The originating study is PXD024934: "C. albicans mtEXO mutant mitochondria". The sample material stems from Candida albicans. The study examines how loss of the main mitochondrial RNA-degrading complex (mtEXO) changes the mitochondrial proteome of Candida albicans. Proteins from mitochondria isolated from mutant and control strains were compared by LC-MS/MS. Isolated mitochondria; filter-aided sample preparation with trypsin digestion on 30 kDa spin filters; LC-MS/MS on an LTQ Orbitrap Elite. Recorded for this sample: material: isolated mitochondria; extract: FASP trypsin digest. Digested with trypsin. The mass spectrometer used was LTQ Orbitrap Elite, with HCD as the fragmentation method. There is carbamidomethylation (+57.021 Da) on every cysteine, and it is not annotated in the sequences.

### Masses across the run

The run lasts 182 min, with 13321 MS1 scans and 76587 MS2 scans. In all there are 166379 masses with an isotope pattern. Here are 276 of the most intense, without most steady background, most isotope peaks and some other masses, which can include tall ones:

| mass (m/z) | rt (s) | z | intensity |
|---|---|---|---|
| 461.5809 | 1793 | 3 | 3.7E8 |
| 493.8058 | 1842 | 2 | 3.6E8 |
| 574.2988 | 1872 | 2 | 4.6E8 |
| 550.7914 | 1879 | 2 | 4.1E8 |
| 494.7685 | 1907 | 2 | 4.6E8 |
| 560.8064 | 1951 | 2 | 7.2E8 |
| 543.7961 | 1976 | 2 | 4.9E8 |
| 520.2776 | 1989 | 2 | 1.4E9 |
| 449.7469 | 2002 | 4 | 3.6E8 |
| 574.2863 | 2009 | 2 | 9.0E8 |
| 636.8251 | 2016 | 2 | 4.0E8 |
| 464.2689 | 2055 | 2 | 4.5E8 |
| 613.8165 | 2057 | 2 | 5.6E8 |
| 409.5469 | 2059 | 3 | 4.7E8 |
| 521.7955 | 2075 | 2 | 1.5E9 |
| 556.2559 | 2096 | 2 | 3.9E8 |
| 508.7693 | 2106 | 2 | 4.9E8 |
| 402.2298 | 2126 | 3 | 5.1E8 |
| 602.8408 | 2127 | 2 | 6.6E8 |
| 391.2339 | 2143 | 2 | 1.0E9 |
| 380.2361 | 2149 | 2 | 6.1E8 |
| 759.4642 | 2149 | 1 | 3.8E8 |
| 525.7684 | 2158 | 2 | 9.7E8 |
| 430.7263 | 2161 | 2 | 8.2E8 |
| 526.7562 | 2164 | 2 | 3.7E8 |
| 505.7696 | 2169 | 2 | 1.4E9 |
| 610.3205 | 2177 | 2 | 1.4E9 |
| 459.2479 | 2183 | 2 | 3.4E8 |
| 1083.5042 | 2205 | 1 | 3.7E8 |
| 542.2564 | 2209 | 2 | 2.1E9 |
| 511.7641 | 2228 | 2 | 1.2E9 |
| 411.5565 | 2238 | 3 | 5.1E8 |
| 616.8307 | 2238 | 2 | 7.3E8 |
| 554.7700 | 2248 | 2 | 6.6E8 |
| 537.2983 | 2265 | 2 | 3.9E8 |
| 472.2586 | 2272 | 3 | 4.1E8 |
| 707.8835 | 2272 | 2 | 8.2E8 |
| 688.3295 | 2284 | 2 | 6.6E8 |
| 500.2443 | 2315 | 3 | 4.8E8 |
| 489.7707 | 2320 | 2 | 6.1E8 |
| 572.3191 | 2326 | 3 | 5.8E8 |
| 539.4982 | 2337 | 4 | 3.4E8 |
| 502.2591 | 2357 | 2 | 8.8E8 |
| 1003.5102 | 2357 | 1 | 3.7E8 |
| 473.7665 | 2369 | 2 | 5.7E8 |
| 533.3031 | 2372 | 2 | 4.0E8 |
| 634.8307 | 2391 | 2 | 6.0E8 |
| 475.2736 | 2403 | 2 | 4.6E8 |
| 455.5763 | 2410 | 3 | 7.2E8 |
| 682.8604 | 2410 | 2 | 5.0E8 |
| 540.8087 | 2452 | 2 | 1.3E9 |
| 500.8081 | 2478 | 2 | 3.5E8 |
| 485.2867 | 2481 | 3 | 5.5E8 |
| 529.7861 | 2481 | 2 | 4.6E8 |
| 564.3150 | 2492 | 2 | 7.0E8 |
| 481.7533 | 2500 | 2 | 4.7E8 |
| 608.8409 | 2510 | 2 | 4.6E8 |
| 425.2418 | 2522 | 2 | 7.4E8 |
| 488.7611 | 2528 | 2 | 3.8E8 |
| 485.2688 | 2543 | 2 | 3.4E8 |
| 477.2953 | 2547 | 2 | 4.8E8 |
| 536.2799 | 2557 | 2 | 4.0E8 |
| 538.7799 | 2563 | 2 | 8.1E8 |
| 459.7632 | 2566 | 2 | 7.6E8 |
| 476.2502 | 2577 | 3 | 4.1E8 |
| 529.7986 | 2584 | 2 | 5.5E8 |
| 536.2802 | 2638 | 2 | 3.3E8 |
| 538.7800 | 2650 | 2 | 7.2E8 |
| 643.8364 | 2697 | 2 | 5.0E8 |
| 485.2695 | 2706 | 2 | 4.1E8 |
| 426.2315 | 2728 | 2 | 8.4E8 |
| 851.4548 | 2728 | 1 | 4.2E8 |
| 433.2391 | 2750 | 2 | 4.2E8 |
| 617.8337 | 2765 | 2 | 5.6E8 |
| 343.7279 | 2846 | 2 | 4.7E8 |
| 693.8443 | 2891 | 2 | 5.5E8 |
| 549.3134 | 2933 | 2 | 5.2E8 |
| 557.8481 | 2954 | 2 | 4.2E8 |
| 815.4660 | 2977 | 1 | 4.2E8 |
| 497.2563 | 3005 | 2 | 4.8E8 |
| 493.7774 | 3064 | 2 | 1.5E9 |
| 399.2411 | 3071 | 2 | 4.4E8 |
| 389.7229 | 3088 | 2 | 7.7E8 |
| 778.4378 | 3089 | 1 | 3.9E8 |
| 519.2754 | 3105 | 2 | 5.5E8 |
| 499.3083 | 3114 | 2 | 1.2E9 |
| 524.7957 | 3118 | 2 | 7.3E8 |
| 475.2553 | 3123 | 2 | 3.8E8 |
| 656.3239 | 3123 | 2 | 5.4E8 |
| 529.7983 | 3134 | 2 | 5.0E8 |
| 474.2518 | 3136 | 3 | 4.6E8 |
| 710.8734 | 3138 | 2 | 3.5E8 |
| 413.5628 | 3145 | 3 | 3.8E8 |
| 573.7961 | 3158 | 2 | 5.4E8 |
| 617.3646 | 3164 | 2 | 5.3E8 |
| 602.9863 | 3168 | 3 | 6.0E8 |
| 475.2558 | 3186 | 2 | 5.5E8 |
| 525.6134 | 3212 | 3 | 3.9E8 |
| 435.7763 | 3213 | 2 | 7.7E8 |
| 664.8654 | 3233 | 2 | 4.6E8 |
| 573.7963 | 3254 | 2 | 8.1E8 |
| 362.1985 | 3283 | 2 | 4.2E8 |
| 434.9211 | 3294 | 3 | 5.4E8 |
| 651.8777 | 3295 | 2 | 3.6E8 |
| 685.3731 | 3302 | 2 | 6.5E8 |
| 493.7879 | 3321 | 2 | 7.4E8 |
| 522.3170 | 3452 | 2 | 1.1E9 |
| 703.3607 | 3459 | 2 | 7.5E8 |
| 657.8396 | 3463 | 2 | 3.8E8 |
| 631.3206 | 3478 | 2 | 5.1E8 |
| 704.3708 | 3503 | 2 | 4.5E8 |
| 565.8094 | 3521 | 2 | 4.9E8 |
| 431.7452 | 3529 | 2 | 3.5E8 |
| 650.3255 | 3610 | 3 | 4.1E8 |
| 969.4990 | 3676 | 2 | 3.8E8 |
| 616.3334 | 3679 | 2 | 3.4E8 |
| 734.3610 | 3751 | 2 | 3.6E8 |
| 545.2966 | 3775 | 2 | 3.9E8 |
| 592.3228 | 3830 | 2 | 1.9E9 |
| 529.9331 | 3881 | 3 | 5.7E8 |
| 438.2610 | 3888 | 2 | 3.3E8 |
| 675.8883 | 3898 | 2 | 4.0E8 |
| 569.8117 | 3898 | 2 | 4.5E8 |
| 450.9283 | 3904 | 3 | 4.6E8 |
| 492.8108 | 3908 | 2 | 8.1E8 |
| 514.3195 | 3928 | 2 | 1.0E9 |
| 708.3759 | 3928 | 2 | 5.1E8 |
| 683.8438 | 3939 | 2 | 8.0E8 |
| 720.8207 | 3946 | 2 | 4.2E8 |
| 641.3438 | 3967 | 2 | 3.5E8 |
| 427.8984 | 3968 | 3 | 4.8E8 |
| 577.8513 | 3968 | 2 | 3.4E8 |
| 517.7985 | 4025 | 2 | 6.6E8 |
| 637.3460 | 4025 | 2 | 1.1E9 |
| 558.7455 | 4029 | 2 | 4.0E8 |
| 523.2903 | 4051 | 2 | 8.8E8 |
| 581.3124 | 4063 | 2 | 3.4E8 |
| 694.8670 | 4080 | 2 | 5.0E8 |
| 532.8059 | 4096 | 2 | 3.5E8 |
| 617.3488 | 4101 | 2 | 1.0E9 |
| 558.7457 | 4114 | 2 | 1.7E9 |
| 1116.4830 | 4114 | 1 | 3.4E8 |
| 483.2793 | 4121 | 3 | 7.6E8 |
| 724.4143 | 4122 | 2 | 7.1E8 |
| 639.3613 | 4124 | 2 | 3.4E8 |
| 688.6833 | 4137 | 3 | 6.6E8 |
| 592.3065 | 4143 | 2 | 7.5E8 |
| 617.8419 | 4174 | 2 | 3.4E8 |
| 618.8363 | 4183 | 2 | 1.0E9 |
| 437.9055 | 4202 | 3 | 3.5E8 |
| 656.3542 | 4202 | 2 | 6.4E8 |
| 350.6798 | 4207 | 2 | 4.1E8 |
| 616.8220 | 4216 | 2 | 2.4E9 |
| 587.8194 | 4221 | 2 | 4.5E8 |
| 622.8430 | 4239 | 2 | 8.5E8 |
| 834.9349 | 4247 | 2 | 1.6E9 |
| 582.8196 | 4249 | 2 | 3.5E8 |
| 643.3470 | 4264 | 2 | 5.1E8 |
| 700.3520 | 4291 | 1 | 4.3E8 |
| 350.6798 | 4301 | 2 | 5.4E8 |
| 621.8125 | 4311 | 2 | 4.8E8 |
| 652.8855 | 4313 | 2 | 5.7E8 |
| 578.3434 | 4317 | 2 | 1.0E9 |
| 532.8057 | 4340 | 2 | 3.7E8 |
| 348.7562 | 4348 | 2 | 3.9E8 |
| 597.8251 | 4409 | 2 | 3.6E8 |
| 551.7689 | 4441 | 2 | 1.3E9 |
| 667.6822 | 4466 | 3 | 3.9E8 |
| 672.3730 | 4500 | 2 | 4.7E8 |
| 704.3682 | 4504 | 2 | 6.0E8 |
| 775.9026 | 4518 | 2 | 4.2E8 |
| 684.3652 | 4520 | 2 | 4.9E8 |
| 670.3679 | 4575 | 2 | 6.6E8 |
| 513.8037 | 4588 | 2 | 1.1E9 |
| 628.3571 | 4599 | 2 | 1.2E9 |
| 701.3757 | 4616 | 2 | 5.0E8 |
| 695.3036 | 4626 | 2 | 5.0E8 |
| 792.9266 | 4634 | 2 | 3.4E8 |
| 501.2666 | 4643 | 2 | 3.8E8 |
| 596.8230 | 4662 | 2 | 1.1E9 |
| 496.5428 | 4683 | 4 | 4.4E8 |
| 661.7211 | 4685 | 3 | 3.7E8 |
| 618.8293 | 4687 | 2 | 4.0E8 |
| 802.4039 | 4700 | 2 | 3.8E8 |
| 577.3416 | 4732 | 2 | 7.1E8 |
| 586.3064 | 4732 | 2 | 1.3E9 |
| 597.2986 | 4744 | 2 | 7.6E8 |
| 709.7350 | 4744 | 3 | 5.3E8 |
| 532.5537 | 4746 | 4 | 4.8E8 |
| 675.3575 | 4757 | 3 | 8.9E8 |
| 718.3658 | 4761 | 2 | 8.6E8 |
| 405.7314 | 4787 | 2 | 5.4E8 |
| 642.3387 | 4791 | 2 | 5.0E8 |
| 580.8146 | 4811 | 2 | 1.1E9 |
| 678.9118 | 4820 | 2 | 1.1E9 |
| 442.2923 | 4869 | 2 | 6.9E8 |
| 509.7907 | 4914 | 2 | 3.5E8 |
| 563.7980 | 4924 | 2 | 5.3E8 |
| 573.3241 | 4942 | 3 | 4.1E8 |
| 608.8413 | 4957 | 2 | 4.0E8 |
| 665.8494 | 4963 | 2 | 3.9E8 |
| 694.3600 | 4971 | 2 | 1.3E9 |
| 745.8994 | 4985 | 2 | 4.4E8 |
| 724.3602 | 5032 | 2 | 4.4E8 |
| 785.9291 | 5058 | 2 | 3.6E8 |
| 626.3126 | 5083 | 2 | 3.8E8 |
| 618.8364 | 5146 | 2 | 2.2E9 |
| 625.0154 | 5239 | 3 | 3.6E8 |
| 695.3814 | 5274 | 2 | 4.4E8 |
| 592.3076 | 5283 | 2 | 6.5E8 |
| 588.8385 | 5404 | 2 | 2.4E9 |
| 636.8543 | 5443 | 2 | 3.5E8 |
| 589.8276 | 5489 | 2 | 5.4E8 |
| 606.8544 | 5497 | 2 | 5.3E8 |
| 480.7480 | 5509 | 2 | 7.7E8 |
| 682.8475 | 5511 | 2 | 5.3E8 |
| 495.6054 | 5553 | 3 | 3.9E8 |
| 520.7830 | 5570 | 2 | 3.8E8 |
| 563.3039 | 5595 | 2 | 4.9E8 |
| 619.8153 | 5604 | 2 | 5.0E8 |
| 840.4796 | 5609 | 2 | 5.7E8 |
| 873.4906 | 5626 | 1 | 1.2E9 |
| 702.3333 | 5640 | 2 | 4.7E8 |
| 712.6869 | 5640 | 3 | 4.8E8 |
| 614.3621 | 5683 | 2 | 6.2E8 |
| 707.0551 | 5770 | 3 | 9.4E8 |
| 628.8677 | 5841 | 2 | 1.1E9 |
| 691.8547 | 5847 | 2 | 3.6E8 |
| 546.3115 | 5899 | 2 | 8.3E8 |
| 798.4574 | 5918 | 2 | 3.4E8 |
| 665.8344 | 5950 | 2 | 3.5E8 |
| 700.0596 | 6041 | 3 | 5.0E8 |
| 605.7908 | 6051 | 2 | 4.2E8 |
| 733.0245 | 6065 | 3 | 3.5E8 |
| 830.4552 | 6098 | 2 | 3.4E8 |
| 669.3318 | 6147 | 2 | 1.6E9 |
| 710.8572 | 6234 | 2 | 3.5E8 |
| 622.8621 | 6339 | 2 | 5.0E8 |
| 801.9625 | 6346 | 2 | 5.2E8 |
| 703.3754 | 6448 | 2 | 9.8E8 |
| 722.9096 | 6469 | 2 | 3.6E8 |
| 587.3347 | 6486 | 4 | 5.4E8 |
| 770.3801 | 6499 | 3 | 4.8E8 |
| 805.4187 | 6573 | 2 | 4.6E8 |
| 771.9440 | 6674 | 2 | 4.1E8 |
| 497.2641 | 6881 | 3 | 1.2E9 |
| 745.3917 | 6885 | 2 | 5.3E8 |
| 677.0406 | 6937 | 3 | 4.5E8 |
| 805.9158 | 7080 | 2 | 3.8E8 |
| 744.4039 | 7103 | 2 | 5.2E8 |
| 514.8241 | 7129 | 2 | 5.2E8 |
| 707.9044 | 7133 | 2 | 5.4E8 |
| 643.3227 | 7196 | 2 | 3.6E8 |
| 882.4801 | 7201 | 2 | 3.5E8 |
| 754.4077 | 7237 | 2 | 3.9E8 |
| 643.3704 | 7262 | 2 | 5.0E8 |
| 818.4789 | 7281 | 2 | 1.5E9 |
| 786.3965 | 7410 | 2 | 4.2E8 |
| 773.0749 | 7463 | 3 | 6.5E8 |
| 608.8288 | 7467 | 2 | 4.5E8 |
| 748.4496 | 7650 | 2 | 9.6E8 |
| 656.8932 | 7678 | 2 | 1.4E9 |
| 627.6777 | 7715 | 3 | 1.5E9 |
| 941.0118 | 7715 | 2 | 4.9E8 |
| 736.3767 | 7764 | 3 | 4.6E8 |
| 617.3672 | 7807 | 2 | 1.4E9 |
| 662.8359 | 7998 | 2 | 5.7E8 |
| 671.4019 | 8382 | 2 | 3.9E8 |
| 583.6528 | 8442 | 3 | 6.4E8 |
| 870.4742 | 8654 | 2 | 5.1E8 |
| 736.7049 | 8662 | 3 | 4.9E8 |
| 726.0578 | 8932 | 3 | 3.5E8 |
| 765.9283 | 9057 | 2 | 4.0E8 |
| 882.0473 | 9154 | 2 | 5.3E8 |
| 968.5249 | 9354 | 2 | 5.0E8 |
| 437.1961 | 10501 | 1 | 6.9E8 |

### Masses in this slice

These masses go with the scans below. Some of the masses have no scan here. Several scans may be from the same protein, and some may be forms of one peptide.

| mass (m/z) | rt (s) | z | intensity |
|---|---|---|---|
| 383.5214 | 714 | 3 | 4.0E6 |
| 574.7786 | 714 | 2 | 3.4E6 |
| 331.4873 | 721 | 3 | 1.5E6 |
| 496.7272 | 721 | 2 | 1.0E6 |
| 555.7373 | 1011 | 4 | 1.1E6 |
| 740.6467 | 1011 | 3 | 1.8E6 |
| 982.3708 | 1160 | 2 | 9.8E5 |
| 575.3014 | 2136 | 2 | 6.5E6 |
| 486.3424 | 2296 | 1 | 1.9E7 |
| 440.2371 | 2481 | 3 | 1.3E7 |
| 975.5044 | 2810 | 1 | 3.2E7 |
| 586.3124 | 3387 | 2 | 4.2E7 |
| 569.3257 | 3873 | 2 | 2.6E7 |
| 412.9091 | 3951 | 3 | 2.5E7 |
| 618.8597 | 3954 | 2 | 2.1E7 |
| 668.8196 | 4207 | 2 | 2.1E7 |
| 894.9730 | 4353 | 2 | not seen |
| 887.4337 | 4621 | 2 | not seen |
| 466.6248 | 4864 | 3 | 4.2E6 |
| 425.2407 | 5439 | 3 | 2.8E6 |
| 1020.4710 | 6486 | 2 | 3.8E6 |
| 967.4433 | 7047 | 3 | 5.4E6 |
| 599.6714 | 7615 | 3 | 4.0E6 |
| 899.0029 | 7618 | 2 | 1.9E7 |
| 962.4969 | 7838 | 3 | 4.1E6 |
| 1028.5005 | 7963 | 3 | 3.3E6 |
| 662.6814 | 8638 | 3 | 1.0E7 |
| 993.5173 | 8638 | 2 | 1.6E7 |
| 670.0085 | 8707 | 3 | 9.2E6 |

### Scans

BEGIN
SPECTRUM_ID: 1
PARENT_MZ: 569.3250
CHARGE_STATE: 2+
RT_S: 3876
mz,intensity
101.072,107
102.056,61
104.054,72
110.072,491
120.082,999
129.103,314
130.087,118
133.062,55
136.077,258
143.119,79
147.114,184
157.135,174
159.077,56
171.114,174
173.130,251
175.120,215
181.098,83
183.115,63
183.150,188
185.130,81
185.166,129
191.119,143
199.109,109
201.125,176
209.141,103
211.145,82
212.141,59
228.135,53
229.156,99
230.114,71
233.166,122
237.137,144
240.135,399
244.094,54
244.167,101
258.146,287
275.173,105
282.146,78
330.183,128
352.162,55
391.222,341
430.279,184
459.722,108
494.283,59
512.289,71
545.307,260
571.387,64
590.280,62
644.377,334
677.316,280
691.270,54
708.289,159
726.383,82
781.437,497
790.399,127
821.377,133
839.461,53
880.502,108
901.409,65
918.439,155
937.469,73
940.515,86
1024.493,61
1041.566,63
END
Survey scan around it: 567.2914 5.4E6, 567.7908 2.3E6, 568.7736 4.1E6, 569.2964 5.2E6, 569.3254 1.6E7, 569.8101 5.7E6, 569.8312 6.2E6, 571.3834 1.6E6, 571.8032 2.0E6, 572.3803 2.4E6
Best match: GSLVHVDAALR [99%]
Source protein: Single-stranded DNA-binding protein (RIM1, Q5AA01)
Fragment assignments: 781.437 is y7; 110.072 is imm H; 240.135 is b3-H2O; 391.222 is y7^2; 644.377 is y6; 258.146 is b3; 545.307 is y5; 175.120 is y1; 430.279 is y4; 880.502 is y8; 352.162 is internal HVD

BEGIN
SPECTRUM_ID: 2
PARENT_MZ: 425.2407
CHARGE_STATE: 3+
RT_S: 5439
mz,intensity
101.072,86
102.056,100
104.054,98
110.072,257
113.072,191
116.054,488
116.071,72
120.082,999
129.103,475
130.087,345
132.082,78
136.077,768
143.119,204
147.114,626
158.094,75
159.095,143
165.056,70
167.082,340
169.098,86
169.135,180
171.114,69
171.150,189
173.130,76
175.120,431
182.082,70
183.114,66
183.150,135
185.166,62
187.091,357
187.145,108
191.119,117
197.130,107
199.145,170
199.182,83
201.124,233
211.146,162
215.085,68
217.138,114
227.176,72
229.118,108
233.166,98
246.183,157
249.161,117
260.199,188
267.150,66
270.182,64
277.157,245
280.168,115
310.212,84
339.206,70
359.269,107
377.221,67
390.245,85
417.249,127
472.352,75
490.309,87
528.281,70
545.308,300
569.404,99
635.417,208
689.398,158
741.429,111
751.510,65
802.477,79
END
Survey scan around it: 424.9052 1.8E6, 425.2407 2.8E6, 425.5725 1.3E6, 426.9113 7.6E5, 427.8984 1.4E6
Best match: VVAFDPVQIER at M+1 [85%]
Source protein: Single-stranded DNA-binding protein (RIM1, Q5AA01)
Fragment assignments: 120.082 is imm F; 175.120 is y1; 545.308 is y4; 171.150 is a2; 199.145 is b2; 417.249 is b4; 741.429 is y6; 102.056 is imm E; 101.072 is imm Q; 158.094 is y1-NH3; 528.281 is y4-NH3; 270.182 is b3

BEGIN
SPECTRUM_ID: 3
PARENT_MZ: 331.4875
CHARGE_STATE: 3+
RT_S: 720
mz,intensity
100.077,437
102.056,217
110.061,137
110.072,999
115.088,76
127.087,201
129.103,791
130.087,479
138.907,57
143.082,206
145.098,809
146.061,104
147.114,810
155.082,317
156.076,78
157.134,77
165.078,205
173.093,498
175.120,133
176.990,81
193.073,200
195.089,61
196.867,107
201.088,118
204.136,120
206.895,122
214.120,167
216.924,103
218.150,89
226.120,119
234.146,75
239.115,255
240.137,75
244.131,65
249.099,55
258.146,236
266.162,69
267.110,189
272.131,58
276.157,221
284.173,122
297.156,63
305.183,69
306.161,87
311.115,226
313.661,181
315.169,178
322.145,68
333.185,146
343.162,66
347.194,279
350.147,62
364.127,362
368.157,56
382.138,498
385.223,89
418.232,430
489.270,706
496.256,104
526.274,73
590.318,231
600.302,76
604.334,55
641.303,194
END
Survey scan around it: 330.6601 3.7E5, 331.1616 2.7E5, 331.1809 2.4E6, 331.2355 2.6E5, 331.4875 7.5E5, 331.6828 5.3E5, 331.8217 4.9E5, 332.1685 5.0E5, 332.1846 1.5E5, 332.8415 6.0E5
Best match: HEDPETHK [99%]
Source protein: Single-stranded DNA-binding protein (RIM1, Q5AA01)
Fragment assignments: 110.072 is imm H; 147.114 is y1; 129.103 is y1-H2O; 382.138 is b3; 130.087 is y1-NH3; 364.127 is b3-H2O; 239.115 is a2; 102.056 is imm E; 267.110 is b2; 284.173 is y2; 496.256 is y4-H2O; 385.223 is y3; 306.161 is y5^2; 266.162 is y2-H2O; 297.156 is y5-H2O^2; 350.147 is internal ETH-H2O; 368.157 is internal ETH; 249.099 is b2-H2O

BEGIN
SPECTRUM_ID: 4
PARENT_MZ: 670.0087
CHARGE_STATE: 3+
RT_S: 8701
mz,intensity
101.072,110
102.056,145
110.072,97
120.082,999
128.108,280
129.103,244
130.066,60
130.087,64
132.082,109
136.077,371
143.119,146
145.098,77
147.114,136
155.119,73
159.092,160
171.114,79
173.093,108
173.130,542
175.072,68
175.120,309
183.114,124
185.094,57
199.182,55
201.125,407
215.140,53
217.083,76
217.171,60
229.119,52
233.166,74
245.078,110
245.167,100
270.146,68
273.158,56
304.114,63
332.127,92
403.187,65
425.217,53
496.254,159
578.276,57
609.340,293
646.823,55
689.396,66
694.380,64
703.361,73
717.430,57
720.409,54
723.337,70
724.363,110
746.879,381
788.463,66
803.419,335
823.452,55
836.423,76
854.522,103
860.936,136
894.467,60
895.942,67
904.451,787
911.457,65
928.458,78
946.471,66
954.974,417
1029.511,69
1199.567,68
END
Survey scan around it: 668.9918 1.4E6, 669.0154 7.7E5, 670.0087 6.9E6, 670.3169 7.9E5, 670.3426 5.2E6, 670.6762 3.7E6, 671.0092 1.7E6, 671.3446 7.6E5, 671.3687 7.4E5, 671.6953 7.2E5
Best match: not identified

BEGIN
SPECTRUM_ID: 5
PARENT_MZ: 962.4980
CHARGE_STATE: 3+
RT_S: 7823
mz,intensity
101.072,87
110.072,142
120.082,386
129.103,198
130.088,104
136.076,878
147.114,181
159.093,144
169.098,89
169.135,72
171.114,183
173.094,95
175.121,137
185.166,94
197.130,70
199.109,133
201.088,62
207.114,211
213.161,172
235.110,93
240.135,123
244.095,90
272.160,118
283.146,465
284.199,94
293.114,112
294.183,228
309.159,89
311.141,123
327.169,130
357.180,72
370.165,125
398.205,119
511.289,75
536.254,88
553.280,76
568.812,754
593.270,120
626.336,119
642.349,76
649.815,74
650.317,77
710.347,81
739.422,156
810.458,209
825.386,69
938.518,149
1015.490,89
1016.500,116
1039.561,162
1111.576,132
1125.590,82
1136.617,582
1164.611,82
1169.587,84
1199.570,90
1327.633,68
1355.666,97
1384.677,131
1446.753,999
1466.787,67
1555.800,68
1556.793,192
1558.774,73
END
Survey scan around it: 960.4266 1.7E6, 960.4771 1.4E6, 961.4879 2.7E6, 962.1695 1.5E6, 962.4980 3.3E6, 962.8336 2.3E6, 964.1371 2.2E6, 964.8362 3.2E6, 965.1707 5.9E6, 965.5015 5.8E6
Best match: unidentified

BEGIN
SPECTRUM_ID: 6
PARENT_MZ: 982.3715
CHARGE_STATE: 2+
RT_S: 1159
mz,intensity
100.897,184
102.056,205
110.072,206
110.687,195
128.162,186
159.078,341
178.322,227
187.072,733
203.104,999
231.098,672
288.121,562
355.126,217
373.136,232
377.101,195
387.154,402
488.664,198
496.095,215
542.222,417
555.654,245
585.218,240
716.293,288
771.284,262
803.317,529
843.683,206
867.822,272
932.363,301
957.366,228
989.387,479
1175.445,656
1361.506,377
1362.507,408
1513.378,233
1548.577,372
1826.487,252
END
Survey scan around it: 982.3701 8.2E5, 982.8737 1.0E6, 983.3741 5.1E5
Best match: TEGEGEGEGEGESSSHQEE [99%]
Source protein: Single-stranded DNA-binding protein (RIM1, Q5AA01)
Fragment assignments: 203.104 is a2; 187.072 is internal EG; 231.098 is b2; 1175.445 is y11; 288.121 is b3; 803.317 is y7; 989.387 is y9; 542.222 is y4; 1362.507 is y13 iso1; 387.154 is y3-H2O; 1361.506 is y13; 159.078 is internal EG-CO; 932.363 is y8; 716.293 is y6; 771.284 is b8-H2O; 585.218 is b6-H2O; 373.136 is internal EGEG; 110.072 is imm H; 102.056 is imm E

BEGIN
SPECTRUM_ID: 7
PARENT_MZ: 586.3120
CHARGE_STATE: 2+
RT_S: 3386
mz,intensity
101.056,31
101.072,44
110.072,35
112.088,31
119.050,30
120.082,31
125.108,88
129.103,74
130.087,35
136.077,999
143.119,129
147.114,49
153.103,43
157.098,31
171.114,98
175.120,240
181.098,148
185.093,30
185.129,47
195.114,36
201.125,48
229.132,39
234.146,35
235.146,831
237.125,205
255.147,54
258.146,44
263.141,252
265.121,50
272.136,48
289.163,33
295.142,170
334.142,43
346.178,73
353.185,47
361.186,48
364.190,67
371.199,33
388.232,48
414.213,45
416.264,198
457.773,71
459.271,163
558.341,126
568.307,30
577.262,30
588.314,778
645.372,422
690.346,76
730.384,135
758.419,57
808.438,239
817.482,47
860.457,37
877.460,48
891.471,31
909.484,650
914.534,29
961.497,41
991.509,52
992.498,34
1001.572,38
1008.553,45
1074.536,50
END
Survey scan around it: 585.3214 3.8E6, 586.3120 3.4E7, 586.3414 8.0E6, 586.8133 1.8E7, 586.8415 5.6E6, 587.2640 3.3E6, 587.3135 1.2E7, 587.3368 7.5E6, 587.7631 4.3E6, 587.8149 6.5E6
Best match: YVTYSVAVNR [99%]
Source protein: Single-stranded DNA-binding protein (RIM1, Q5AA01)
Fragment assignments: 136.077 is imm Y; 235.146 is a2; 909.484 is y8; 645.372 is y6; 263.141 is b2; 175.120 is y1; 808.438 is y7; 237.125 is internal TY-CO; 459.271 is y4; 143.119 is internal VA-CO; 558.341 is y5; 171.114 is internal VA; 346.178 is b3-H2O; 364.190 is b3; 265.121 is internal TY; 272.136 is y2-NH3; 388.232 is y3; 201.125 is internal VT; 1008.553 is y9; 258.146 is internal SVA; 289.163 is y2; 891.471 is y8-H2O; 112.088 is imm R-NH3

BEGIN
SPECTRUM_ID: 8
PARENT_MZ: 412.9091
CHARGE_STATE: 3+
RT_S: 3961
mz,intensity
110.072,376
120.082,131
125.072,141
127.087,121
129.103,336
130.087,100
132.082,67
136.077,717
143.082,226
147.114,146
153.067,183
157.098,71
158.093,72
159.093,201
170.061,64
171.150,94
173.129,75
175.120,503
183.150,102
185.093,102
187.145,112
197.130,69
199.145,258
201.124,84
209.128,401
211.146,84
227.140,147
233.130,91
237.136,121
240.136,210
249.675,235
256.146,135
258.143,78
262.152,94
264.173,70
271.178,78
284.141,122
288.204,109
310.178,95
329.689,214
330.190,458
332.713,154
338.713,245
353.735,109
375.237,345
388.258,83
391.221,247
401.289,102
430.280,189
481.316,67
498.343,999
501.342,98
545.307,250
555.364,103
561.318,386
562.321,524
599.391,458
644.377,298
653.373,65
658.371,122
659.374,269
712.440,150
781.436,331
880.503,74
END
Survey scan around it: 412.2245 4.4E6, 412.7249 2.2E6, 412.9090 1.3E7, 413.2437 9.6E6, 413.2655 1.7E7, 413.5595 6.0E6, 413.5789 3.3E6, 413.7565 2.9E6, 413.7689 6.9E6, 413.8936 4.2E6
Relative to scan 1, the neutral mass is about 99.07 Da heavier. Recurring here: scan 1's y1, y4, y5, y6, y7, y7^2 and y8.
Best match: VGSLVHVDAALR [99%]
Source protein: Single-stranded DNA-binding protein (RIM1, Q5AA01)
Fragment assignments: 175.120 is y1; 110.072 is imm H; 129.103 is a2; 781.436 is y7; 644.377 is y6; 545.307 is y5; 391.221 is y7^2; 430.280 is y4; 288.204 is y2; 271.178 is y2-NH3; 880.503 is y8; 158.093 is y1-NH3; 157.098 is b2

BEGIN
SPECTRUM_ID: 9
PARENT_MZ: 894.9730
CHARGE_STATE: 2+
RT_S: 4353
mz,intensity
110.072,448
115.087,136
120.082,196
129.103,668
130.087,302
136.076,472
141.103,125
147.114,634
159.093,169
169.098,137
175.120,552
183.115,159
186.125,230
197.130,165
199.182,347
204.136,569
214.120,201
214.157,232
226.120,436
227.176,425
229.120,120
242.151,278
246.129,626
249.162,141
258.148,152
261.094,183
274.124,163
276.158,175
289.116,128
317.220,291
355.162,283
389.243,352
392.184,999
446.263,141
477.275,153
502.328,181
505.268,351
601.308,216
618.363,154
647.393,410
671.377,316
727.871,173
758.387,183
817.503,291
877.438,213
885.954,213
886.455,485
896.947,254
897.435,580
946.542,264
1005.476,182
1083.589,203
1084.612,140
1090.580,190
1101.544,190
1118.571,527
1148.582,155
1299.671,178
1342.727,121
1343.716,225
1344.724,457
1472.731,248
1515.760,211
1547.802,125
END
Best match: QIMIRPESYPQELGK [90%]
Source protein: Mitochondrial 37S ribosomal protein RSM22 (RSM22, Q5A2C7)
Fragment assignments: 129.103 is y1-H2O; 147.114 is y1; 204.136 is y2; 1118.571 is b9; 886.455 is prec-NH3^2; 136.076 is imm Y; 671.377 is y6; 130.087 is y1-NH3; 317.220 is y3; 355.162 is internal PQE; 242.151 is b2; 1472.731 is b12; 214.157 is a2; 186.125 is y2-H2O; 1090.580 is a9; 1101.544 is b9-NH3; 446.263 is y4; 1547.802 is y13

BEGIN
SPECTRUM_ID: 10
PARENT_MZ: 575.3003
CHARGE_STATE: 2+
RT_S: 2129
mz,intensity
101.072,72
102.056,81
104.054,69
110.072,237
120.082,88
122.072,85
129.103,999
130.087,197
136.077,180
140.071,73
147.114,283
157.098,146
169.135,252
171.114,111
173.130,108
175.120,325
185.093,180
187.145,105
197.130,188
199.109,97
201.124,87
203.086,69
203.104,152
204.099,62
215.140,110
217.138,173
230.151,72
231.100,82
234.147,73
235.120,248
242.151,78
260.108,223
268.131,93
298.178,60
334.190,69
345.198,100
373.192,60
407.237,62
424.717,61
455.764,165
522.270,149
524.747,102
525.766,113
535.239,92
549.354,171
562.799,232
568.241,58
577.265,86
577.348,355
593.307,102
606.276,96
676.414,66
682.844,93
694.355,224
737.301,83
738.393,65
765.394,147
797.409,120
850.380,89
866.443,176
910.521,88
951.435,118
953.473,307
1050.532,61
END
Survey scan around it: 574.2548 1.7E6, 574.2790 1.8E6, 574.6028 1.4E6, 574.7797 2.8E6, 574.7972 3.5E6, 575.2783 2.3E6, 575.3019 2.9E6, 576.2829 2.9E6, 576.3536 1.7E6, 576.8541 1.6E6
Best match: VPSTATAPSYR [99%]
Source protein: mRNA-decapping enzyme subunit 1 (CAALFM_C105420WA, Q5A2B8)
Fragment assignments: 175.120 is y1; 953.473 is y9; 169.135 is a2; 694.355 is y6; 197.130 is b2; 136.077 is imm Y; 866.443 is y8; 522.270 is y4; 765.394 is y7; 525.766 is y10^2; 593.307 is y5; 424.717 is y8-H2O^2; 1050.532 is y10

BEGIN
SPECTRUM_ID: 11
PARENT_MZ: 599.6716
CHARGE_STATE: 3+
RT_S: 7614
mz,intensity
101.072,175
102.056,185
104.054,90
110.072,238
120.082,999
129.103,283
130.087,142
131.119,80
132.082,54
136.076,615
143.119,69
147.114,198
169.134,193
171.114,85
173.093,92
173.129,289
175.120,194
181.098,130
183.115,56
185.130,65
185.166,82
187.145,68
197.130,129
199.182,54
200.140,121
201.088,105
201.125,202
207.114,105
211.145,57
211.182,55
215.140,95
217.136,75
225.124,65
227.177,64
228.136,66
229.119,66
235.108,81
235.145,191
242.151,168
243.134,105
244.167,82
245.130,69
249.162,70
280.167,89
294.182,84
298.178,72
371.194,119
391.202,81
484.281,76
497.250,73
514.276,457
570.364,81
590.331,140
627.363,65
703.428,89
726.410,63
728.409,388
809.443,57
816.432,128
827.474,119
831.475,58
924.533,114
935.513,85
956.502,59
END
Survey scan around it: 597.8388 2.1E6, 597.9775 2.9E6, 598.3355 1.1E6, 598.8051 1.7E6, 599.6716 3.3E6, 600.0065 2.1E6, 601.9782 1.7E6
Best match: LQEIIEFPVTIPNQR [99%]
Source protein: Signal peptidase complex subunit (CAALFM_C405380CA, A0A1D8PMC2)
Fragment assignments: 120.082 is imm F; 514.276 is y4; 728.409 is y6; 175.120 is y1; 102.056 is imm E; 101.072 is imm Q; 242.151 is b2; 371.194 is b3; 827.474 is y7; 924.533 is y8; 280.167 is internal PVT-H2O; 484.281 is b4; 497.250 is y4-NH3; 298.178 is internal PVT; 627.363 is y5; 225.124 is b2-NH3; 726.410 is b6

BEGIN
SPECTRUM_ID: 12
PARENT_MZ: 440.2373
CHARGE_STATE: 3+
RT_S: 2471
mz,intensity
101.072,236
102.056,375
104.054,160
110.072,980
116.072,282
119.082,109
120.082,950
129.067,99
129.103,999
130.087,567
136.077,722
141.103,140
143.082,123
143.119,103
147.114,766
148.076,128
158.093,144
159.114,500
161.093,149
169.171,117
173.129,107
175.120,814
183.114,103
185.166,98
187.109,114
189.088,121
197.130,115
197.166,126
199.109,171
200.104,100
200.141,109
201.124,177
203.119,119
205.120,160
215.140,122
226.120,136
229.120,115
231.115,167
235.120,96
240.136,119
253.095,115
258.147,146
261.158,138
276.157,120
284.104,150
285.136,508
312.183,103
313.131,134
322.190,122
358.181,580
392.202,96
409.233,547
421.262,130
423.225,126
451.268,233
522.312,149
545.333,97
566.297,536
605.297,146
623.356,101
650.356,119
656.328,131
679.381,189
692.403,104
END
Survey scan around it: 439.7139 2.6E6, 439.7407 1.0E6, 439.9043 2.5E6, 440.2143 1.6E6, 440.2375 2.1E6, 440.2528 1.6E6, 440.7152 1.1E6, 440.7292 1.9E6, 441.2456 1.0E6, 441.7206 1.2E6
Best match: IDHSITELPHR at M+1 [80%]
Source protein: Mitochondrial 37S ribosomal protein RSM22 (RSM22, Q5A2C7), if the peptide is right
Fragment assignments: 110.072 is imm H; 175.120 is y1; 409.233 is y3; 566.297 is b5; 102.056 is imm E; 201.124 is a2; 205.120 is y3^2; 158.093 is y1-NH3; 229.120 is b2; 312.183 is y2; 392.202 is y3-NH3

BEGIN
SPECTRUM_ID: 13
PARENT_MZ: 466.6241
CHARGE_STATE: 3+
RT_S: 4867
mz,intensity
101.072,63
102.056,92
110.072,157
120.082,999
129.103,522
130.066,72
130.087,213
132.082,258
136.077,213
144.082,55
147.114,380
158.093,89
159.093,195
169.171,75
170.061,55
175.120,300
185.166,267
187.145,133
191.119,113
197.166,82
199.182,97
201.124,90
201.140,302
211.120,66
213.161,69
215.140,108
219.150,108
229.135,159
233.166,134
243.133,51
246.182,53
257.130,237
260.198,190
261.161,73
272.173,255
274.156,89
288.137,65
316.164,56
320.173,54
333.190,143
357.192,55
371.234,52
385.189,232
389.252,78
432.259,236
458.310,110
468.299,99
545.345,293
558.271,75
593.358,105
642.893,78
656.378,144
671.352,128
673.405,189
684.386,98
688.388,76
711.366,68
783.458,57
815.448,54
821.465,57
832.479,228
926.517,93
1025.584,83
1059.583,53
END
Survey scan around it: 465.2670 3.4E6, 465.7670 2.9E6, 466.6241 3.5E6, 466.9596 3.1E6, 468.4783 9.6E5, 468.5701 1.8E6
Best match: IVARPPYVIELK [80%]
Source protein: Mitochondrial 37S ribosomal protein RSM22 (RSM22, Q5A2C7), if the peptide is right
Fragment assignments: 129.103 is y1-H2O; 147.114 is y1; 185.166 is a2; 130.087 is y1-NH3; 136.077 is imm Y; 260.198 is y2; 593.358 is y10^2; 102.056 is imm E; 642.893 is y11^2; 213.161 is b2; 371.234 is y3-H2O

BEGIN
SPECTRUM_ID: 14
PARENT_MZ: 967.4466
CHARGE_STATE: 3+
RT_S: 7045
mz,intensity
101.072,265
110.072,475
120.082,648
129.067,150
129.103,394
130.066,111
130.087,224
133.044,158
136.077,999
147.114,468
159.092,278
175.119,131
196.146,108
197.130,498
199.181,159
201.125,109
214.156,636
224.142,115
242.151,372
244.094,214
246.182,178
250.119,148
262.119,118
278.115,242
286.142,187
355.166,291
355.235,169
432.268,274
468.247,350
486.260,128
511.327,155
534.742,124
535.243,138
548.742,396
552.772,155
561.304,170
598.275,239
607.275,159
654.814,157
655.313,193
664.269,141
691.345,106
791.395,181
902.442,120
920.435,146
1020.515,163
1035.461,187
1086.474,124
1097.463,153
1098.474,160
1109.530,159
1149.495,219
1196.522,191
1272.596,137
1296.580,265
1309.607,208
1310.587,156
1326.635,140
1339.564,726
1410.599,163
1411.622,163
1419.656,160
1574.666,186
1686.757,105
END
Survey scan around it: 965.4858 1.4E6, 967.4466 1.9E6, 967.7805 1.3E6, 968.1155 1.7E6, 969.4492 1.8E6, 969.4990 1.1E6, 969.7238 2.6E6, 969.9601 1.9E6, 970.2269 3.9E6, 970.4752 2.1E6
Best match: QLLCNTSHCVLYNFNDETEEWVK at M+1 [90%]; or QLLCNTSHCVLYN[+0.9840]FNDETEEWVK [5%]
The 1 Da shift has two readings: isotope or deamidation.
Source protein: mRNA-decapping enzyme subunit 1 (CAALFM_C105420WA, Q5A2B8)
Fragment assignments, assuming the first: 136.077 is imm Y; 120.082 is imm F; 214.156 is a2; 110.072 is imm H; 147.114 is y1; 548.742 is b9-H2O^2; 129.103 is y1-H2O; 242.151 is b2; 159.092 is imm W; 432.268 is y3; 1296.580 is y10; 101.072 is a1; 278.115 is internal YN; 598.275 is b10-H2O^2; 130.087 is y1-NH3; 1149.495 is y9; 1309.607 is b11-NH3; 655.313 is b11-NH3^2; 1196.522 is b10-NH3; 1035.461 is y8; 791.395 is y6; 246.182 is y2; 561.304 is y4; 355.235 is b3; 1410.599 is y11; 1098.474 is b9-NH3 iso1; 607.275 is b10^2; 133.044 is imm C(cam); 654.814 is b11-H2O^2; 1097.463 is b9-NH3; 250.119 is internal YN-CO; 920.435 is y7; 1326.635 is b11; 902.442 is y7-H2O; 262.119 is internal NF; 224.142 is b2-H2O; 1686.757 is y13

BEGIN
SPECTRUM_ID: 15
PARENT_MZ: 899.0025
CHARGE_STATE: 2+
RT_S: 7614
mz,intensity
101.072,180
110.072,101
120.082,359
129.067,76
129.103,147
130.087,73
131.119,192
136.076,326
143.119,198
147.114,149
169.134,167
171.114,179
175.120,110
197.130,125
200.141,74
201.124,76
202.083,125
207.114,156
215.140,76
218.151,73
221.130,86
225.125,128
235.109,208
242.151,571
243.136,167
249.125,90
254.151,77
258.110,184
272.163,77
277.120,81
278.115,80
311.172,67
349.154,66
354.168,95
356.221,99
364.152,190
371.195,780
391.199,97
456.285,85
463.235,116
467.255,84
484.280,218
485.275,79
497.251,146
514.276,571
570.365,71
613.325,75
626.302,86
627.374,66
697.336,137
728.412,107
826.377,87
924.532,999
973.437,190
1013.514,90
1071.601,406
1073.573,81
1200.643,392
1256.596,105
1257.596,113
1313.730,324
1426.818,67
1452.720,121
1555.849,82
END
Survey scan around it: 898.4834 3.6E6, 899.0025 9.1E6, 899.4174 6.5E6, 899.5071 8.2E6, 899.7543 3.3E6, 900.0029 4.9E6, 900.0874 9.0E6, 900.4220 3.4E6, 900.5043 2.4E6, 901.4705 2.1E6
Same neutral mass as scan 11, in a different charge state and at about the same time. The peaks in common include scan 11's b2, b3, b4, y1, y4, y6 and y8.
Best match: LQEIIEFPVTIPNQR [99%]
Source protein: Signal peptidase complex subunit (CAALFM_C405380CA, A0A1D8PMC2)
Fragment assignments: 924.532 is y8; 371.195 is b3; 242.151 is b2; 514.276 is y4; 1071.601 is y9; 1200.643 is y10; 120.082 is imm F; 1313.730 is y11; 484.280 is b4; 258.110 is internal QE; 101.072 is imm Q; 243.136 is internal EI; 169.134 is internal PV-CO; 497.251 is y4-NH3; 225.125 is b2-NH3; 197.130 is internal PV; 175.120 is y1; 728.412 is y6; 356.221 is internal EII; 354.168 is b3-NH3; 249.125 is internal EF-CO; 456.285 is a4; 467.255 is b4-NH3; 1555.849 is y13; 277.120 is internal EF; 215.140 is internal TI; 201.124 is internal VT; 1426.818 is y12
Likely also present: AVTFDLYGDGASNQGQVFEAYNMAK, charge 3, m/z 899.42; its peaks: 147.114 is y1; 171.114 is b2; 218.151 is y2; 272.163 is b3; 463.235 is y4; 626.302 is y5; 697.336 is y6; 826.377 is y7; 1257.596 is y11

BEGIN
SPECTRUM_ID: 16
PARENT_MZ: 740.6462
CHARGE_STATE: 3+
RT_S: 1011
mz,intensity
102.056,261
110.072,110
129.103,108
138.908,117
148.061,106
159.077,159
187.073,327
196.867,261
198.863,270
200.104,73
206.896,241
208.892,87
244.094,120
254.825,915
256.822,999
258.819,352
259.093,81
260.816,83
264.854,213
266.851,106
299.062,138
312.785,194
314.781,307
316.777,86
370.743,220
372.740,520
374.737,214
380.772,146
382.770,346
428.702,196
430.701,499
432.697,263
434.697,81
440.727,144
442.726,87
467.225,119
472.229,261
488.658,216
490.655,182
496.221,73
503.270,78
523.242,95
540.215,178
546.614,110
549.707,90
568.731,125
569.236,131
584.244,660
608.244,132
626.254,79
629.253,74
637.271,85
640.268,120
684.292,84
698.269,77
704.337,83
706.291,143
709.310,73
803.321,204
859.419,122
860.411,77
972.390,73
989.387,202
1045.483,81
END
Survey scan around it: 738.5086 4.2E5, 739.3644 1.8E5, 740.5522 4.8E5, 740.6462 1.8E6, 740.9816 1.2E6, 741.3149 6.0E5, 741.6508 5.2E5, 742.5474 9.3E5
Best match: KKTEGEGEGEGEGESSSHQEE [90%]
Source protein: Single-stranded DNA-binding protein (RIM1, Q5AA01)
Fragment assignments: 102.056 is imm E; 803.321 is y7; 989.387 is y9; 859.419 is b8; 110.072 is imm H; 129.103 is b2^2; 148.061 is y1; 523.242 is b10^2; 1045.483 is b10; 259.093 is y2-H2O; 629.253 is y5; 709.310 is b14^2

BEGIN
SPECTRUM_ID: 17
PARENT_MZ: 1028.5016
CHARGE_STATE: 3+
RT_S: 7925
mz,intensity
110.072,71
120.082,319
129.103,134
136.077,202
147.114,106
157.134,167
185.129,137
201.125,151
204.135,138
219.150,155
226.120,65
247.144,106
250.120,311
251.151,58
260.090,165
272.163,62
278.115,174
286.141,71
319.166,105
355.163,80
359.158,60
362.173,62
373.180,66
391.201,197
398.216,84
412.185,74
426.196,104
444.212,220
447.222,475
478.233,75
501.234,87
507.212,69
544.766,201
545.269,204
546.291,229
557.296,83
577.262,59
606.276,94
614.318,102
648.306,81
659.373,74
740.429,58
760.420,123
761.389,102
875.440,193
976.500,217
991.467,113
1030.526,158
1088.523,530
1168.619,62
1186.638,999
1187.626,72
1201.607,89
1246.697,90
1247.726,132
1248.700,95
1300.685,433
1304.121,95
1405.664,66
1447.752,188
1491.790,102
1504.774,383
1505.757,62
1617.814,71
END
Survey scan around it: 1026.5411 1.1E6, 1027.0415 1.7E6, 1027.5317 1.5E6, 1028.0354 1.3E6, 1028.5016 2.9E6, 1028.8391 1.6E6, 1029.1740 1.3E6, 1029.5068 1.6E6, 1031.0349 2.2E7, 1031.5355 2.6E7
Best match: NYLSPEQIEGHIESEGVLPPQEMSPFR [90%]
Source protein: Mitochondrial 37S ribosomal protein RSM22 (RSM22, Q5A2C7)
Fragment assignments: 1088.523 is y9; 1300.685 is y11; 120.082 is imm F; 250.120 is a2; 545.269 is y9^2 iso1; 136.077 is imm Y; 544.766 is y9^2; 391.201 is b3; 278.115 is b2; 991.467 is y8; 319.166 is y5^2; 1201.607 is y10; 355.163 is internal PEQ; 478.233 is b4; 286.141 is internal EGV; 110.072 is imm H

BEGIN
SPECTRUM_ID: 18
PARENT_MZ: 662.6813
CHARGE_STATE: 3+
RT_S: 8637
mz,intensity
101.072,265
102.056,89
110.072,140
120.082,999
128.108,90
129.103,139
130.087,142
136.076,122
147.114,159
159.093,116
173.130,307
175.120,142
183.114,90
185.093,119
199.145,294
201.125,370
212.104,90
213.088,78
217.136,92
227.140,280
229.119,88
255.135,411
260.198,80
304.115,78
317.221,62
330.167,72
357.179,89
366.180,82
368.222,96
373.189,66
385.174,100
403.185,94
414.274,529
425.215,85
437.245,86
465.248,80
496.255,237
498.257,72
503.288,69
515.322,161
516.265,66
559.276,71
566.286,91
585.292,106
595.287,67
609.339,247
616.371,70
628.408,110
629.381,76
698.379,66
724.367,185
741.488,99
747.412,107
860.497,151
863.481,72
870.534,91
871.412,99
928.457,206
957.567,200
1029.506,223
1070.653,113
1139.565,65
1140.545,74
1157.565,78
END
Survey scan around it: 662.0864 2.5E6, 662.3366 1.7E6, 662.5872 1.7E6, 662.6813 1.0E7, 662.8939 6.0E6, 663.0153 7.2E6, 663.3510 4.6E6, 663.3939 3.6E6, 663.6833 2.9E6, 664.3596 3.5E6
Best match: VTSDISLIQTGFDIASYR [99%]
Source protein: Single-stranded DNA-binding protein (RIM1, Q5AA01)
Fragment assignments: 120.082 is imm F; 201.125 is b2; 173.130 is a2; 101.072 is imm Q; 609.339 is y5; 496.255 is y4; 1029.506 is y9; 928.457 is y8; 724.367 is y6; 175.120 is y1; 136.076 is imm Y; 585.292 is b6-H2O; 385.174 is b4-H2O; 403.185 is b4; 183.114 is b2-H2O; 229.119 is internal DI; 425.215 is y3; 304.115 is internal TSD; 1157.565 is y10; 1140.545 is y10-NH3; 498.257 is b5-H2O; 698.379 is b7-H2O; 516.265 is b5; 1139.565 is y10-H2O

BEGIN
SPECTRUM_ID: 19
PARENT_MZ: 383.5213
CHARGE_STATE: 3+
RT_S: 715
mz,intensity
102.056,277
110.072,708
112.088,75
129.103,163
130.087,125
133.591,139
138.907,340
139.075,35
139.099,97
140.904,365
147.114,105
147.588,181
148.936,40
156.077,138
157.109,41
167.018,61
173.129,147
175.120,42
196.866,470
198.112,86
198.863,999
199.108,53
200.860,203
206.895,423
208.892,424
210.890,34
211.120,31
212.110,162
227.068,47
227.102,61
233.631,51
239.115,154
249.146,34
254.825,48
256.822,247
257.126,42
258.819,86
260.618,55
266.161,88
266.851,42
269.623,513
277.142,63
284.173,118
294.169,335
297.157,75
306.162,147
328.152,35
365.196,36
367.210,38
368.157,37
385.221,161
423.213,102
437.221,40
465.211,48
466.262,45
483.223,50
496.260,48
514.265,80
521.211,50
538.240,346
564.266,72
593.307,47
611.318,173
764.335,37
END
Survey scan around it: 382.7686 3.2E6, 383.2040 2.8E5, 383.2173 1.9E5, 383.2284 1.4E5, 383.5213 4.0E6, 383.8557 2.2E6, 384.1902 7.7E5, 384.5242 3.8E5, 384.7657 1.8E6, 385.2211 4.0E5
Compared with scan 3, this peptide measures about 156.10 Da heavier. Recurring here: that scan's y1, y2, y3 and y5^2. Shifted by that mass: that scan's b2 to 423.213 (b3 here), b3 to 538.240 (b4 here).
Best match: RHEDPETHK [99%]
Source protein: Single-stranded DNA-binding protein (RIM1, Q5AA01)
Fragment assignments: 110.072 is imm H; 269.623 is b4^2; 538.240 is b4; 294.169 is b2; 102.056 is imm E; 147.588 is b2^2; 611.318 is y5; 129.103 is y1-H2O; 212.110 is b3^2; 385.221 is y3; 306.162 is y5^2; 130.087 is y1-NH3; 284.173 is y2; 147.114 is y1; 423.213 is b3; 266.161 is y2-H2O; 514.265 is y4; 297.157 is y5-H2O^2; 112.088 is imm R-NH3; 277.142 is b2-NH3; 260.618 is b4-H2O^2; 521.211 is b4-NH3; 465.211 is internal PETH; 593.307 is y5-H2O; 367.210 is y3-H2O; 368.157 is internal ETH; 764.335 is b6; 139.075 is b2-NH3^2; 328.152 is internal PET

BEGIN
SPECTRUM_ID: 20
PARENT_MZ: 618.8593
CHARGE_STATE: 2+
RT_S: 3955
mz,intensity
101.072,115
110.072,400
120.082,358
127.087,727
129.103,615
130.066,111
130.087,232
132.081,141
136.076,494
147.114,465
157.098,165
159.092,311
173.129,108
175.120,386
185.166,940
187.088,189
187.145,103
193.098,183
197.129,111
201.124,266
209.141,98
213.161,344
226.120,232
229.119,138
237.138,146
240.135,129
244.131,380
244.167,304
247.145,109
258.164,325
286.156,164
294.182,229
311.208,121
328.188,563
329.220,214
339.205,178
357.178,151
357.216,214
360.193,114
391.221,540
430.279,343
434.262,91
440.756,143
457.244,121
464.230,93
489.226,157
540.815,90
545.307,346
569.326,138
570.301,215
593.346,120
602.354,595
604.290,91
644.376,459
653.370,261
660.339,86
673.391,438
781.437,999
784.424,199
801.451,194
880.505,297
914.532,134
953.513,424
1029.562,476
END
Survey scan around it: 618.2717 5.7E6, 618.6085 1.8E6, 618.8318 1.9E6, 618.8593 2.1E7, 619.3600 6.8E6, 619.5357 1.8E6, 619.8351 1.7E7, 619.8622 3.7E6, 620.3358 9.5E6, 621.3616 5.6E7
The same neutral mass as scan 8, in a different charge state and at about the same time. The peaks in common include scan 8's b2, y1, y4, y5, y6, y7, y7^2 and y8.
Best match: VGSLVHVDAALR [99%]
Source protein: Single-stranded DNA-binding protein (RIM1, Q5AA01)
Fragment assignments: 781.437 is y7; 129.103 is a2; 391.221 is y7^2; 644.376 is y6; 110.072 is imm H; 175.120 is y1; 244.131 is b3; 545.307 is y5; 430.279 is y4; 880.505 is y8; 226.120 is b3-H2O; 329.220 is a4; 357.216 is b4; 339.205 is b4-H2O; 157.098 is b2; 357.178 is internal VDAA; 440.756 is y8^2; 569.326 is y11^2; 593.346 is b6; 540.815 is y10^2

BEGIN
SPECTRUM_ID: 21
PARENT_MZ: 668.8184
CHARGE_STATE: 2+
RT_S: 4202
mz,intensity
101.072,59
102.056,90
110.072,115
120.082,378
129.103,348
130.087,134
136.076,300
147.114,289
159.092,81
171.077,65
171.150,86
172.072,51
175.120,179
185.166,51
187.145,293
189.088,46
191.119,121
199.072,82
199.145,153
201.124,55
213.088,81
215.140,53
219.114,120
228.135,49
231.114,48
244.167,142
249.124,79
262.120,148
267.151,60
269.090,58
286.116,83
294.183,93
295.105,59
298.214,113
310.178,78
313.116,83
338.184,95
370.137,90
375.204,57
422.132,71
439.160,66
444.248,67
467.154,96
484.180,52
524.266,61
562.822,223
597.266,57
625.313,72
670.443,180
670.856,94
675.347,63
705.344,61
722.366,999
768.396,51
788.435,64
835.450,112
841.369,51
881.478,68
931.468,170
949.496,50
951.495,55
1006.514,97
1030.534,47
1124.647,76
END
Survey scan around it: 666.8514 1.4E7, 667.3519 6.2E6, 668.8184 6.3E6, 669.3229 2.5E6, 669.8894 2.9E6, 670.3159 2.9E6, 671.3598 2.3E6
Best match: ESNGNIPTWYR [99%]
Source protein: Single-stranded DNA-binding protein (RIM1, Q5AA01)
Fragment assignments: 722.366 is y5; 136.076 is imm Y; 175.120 is y1; 835.450 is y6; 1006.514 is y8; 338.184 is y2; 102.056 is a1; 370.137 is b4-H2O; 313.116 is b3-H2O; 286.116 is internal NGN; 199.072 is b2-H2O; 159.092 is imm W; 625.313 is y4; 524.266 is y3; 705.344 is y5-NH3; 597.266 is b6-H2O; 484.180 is b5-H2O; 949.496 is y7; 189.088 is a2

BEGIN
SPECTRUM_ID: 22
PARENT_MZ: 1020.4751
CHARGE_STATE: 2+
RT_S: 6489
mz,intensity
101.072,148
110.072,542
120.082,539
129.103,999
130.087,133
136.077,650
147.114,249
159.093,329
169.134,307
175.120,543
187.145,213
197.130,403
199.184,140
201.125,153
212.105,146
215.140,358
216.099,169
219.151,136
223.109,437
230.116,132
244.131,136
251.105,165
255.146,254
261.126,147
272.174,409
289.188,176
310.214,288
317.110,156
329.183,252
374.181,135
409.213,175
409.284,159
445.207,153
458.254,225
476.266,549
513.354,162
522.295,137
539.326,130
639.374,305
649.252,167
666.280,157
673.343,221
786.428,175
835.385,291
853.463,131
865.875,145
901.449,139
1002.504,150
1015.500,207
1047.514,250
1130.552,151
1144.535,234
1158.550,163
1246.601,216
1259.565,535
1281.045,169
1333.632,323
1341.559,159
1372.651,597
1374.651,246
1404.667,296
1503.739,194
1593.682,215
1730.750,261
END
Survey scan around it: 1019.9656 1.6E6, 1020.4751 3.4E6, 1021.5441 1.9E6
Best match: SYSDNVIDENDITNWPR at M+2 [99%]
Source protein: Mitochondrial 37S ribosomal protein RSM22 (RSM22, Q5A2C7)
Fragment assignments: 136.077 is imm Y; 1372.651 is y11; 175.120 is y1; 1259.565 is y10; 223.109 is a2; 272.174 is y2; 159.093 is imm W; 255.146 is y2-NH3; 329.183 is internal ITN; 1144.535 is y9; 458.254 is y3; 673.343 is y5; 1015.500 is y8; 786.428 is y6; 649.252 is b6-NH3; 251.105 is b2; 666.280 is b6; 317.110 is internal SDN; 901.449 is y7

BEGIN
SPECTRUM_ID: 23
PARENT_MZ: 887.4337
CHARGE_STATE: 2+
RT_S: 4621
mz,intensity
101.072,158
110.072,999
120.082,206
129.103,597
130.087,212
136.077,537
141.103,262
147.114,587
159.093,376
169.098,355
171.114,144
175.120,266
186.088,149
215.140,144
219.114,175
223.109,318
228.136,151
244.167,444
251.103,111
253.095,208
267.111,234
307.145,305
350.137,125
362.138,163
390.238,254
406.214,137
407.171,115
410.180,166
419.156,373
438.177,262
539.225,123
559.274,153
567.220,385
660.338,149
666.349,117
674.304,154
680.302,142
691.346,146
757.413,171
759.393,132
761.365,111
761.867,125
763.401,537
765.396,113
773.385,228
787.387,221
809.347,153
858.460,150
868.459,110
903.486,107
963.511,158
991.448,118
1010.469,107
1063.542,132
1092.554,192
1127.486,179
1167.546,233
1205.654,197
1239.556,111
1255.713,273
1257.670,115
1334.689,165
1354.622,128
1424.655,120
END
Best match: none found

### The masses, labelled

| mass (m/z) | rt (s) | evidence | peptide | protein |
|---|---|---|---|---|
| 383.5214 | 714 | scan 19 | RHEDPETHK | RIM1 |
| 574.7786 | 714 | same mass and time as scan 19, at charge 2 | RHEDPETHK | RIM1 |
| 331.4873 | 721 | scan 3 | HEDPETHK | RIM1 |
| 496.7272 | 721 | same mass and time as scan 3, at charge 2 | HEDPETHK | RIM1 |
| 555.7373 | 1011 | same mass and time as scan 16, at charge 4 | KKTEGEGEGEGEGESSSHQEE | RIM1 |
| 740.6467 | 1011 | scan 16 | KKTEGEGEGEGEGESSSHQEE | RIM1 |
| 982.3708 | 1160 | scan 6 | TEGEGEGEGEGESSSHQEE | RIM1 |
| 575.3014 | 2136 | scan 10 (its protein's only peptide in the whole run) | VPSTATAPSYR | mRNA-decapping enzyme subunit 1 (Q5A2B8) (rests on one peptide) |
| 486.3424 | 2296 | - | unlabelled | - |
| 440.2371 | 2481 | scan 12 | IDHSITELPHR at M+1 (uncertain) | RSM22, if the peptide is right |
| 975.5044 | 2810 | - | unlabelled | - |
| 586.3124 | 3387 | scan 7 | YVTYSVAVNR | RIM1 |
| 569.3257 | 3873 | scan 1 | GSLVHVDAALR | RIM1 |
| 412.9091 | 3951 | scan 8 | VGSLVHVDAALR | RIM1 |
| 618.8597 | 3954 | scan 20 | VGSLVHVDAALR | RIM1 |
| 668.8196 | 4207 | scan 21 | ESNGNIPTWYR | RIM1 |
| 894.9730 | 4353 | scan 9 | QIMIRPESYPQELGK | RSM22 |
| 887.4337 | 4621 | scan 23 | unlabelled | - |
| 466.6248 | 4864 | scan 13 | IVARPPYVIELK (uncertain) | RSM22, if the peptide is right |
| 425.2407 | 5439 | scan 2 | VVAFDPVQIER at M+1 | RIM1 |
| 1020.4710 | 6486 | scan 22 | SYSDNVIDENDITNWPR at M+2 | RSM22 |
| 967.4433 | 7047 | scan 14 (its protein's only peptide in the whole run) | QLLCNTSHCVLYNFNDETEEWVK at M+1 | mRNA-decapping enzyme subunit 1 (Q5A2B8) (rests on one peptide) |
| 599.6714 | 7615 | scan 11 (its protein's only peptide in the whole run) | LQEIIEFPVTIPNQR | Signal peptidase complex subunit (A0A1D8PMC2) (rests on one peptide) |
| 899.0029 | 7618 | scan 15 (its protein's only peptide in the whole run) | LQEIIEFPVTIPNQR | Signal peptidase complex subunit (A0A1D8PMC2) (rests on one peptide) |
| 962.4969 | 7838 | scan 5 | unlabelled | - |
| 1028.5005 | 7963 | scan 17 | NYLSPEQIEGHIESEGVLPPQEMSPFR | RSM22 |
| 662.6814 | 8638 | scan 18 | VTSDISLIQTGFDIASYR | RIM1 |
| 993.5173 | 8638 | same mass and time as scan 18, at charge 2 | VTSDISLIQTGFDIASYR | RIM1 |
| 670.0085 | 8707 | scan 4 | unlabelled | - |

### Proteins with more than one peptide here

- Scans 1, 2, 3, 6, 7, 8, 16, 18, 19, 20 and 21: 10 peptides of Single-stranded DNA-binding protein (RIM1, Q5AA01). These scans cover residues 41-50, 54-75, 82-93 and 96-143 of its 143 residues.
- Scans 9, 17 and 22: 3 peptides of Mitochondrial 37S ribosomal protein RSM22 (RSM22, Q5A2C7). These scans cover residues 53-79, 370-384 and 601-617 of its 757 residues. Scans 12 and 13 may belong here too.
- Scans 10 and 14: 2 peptides of mRNA-decapping enzyme subunit 1 (CAALFM_C105420WA, Q5A2B8). These scans cover residues 43-65 and 81-91 of its 185 residues.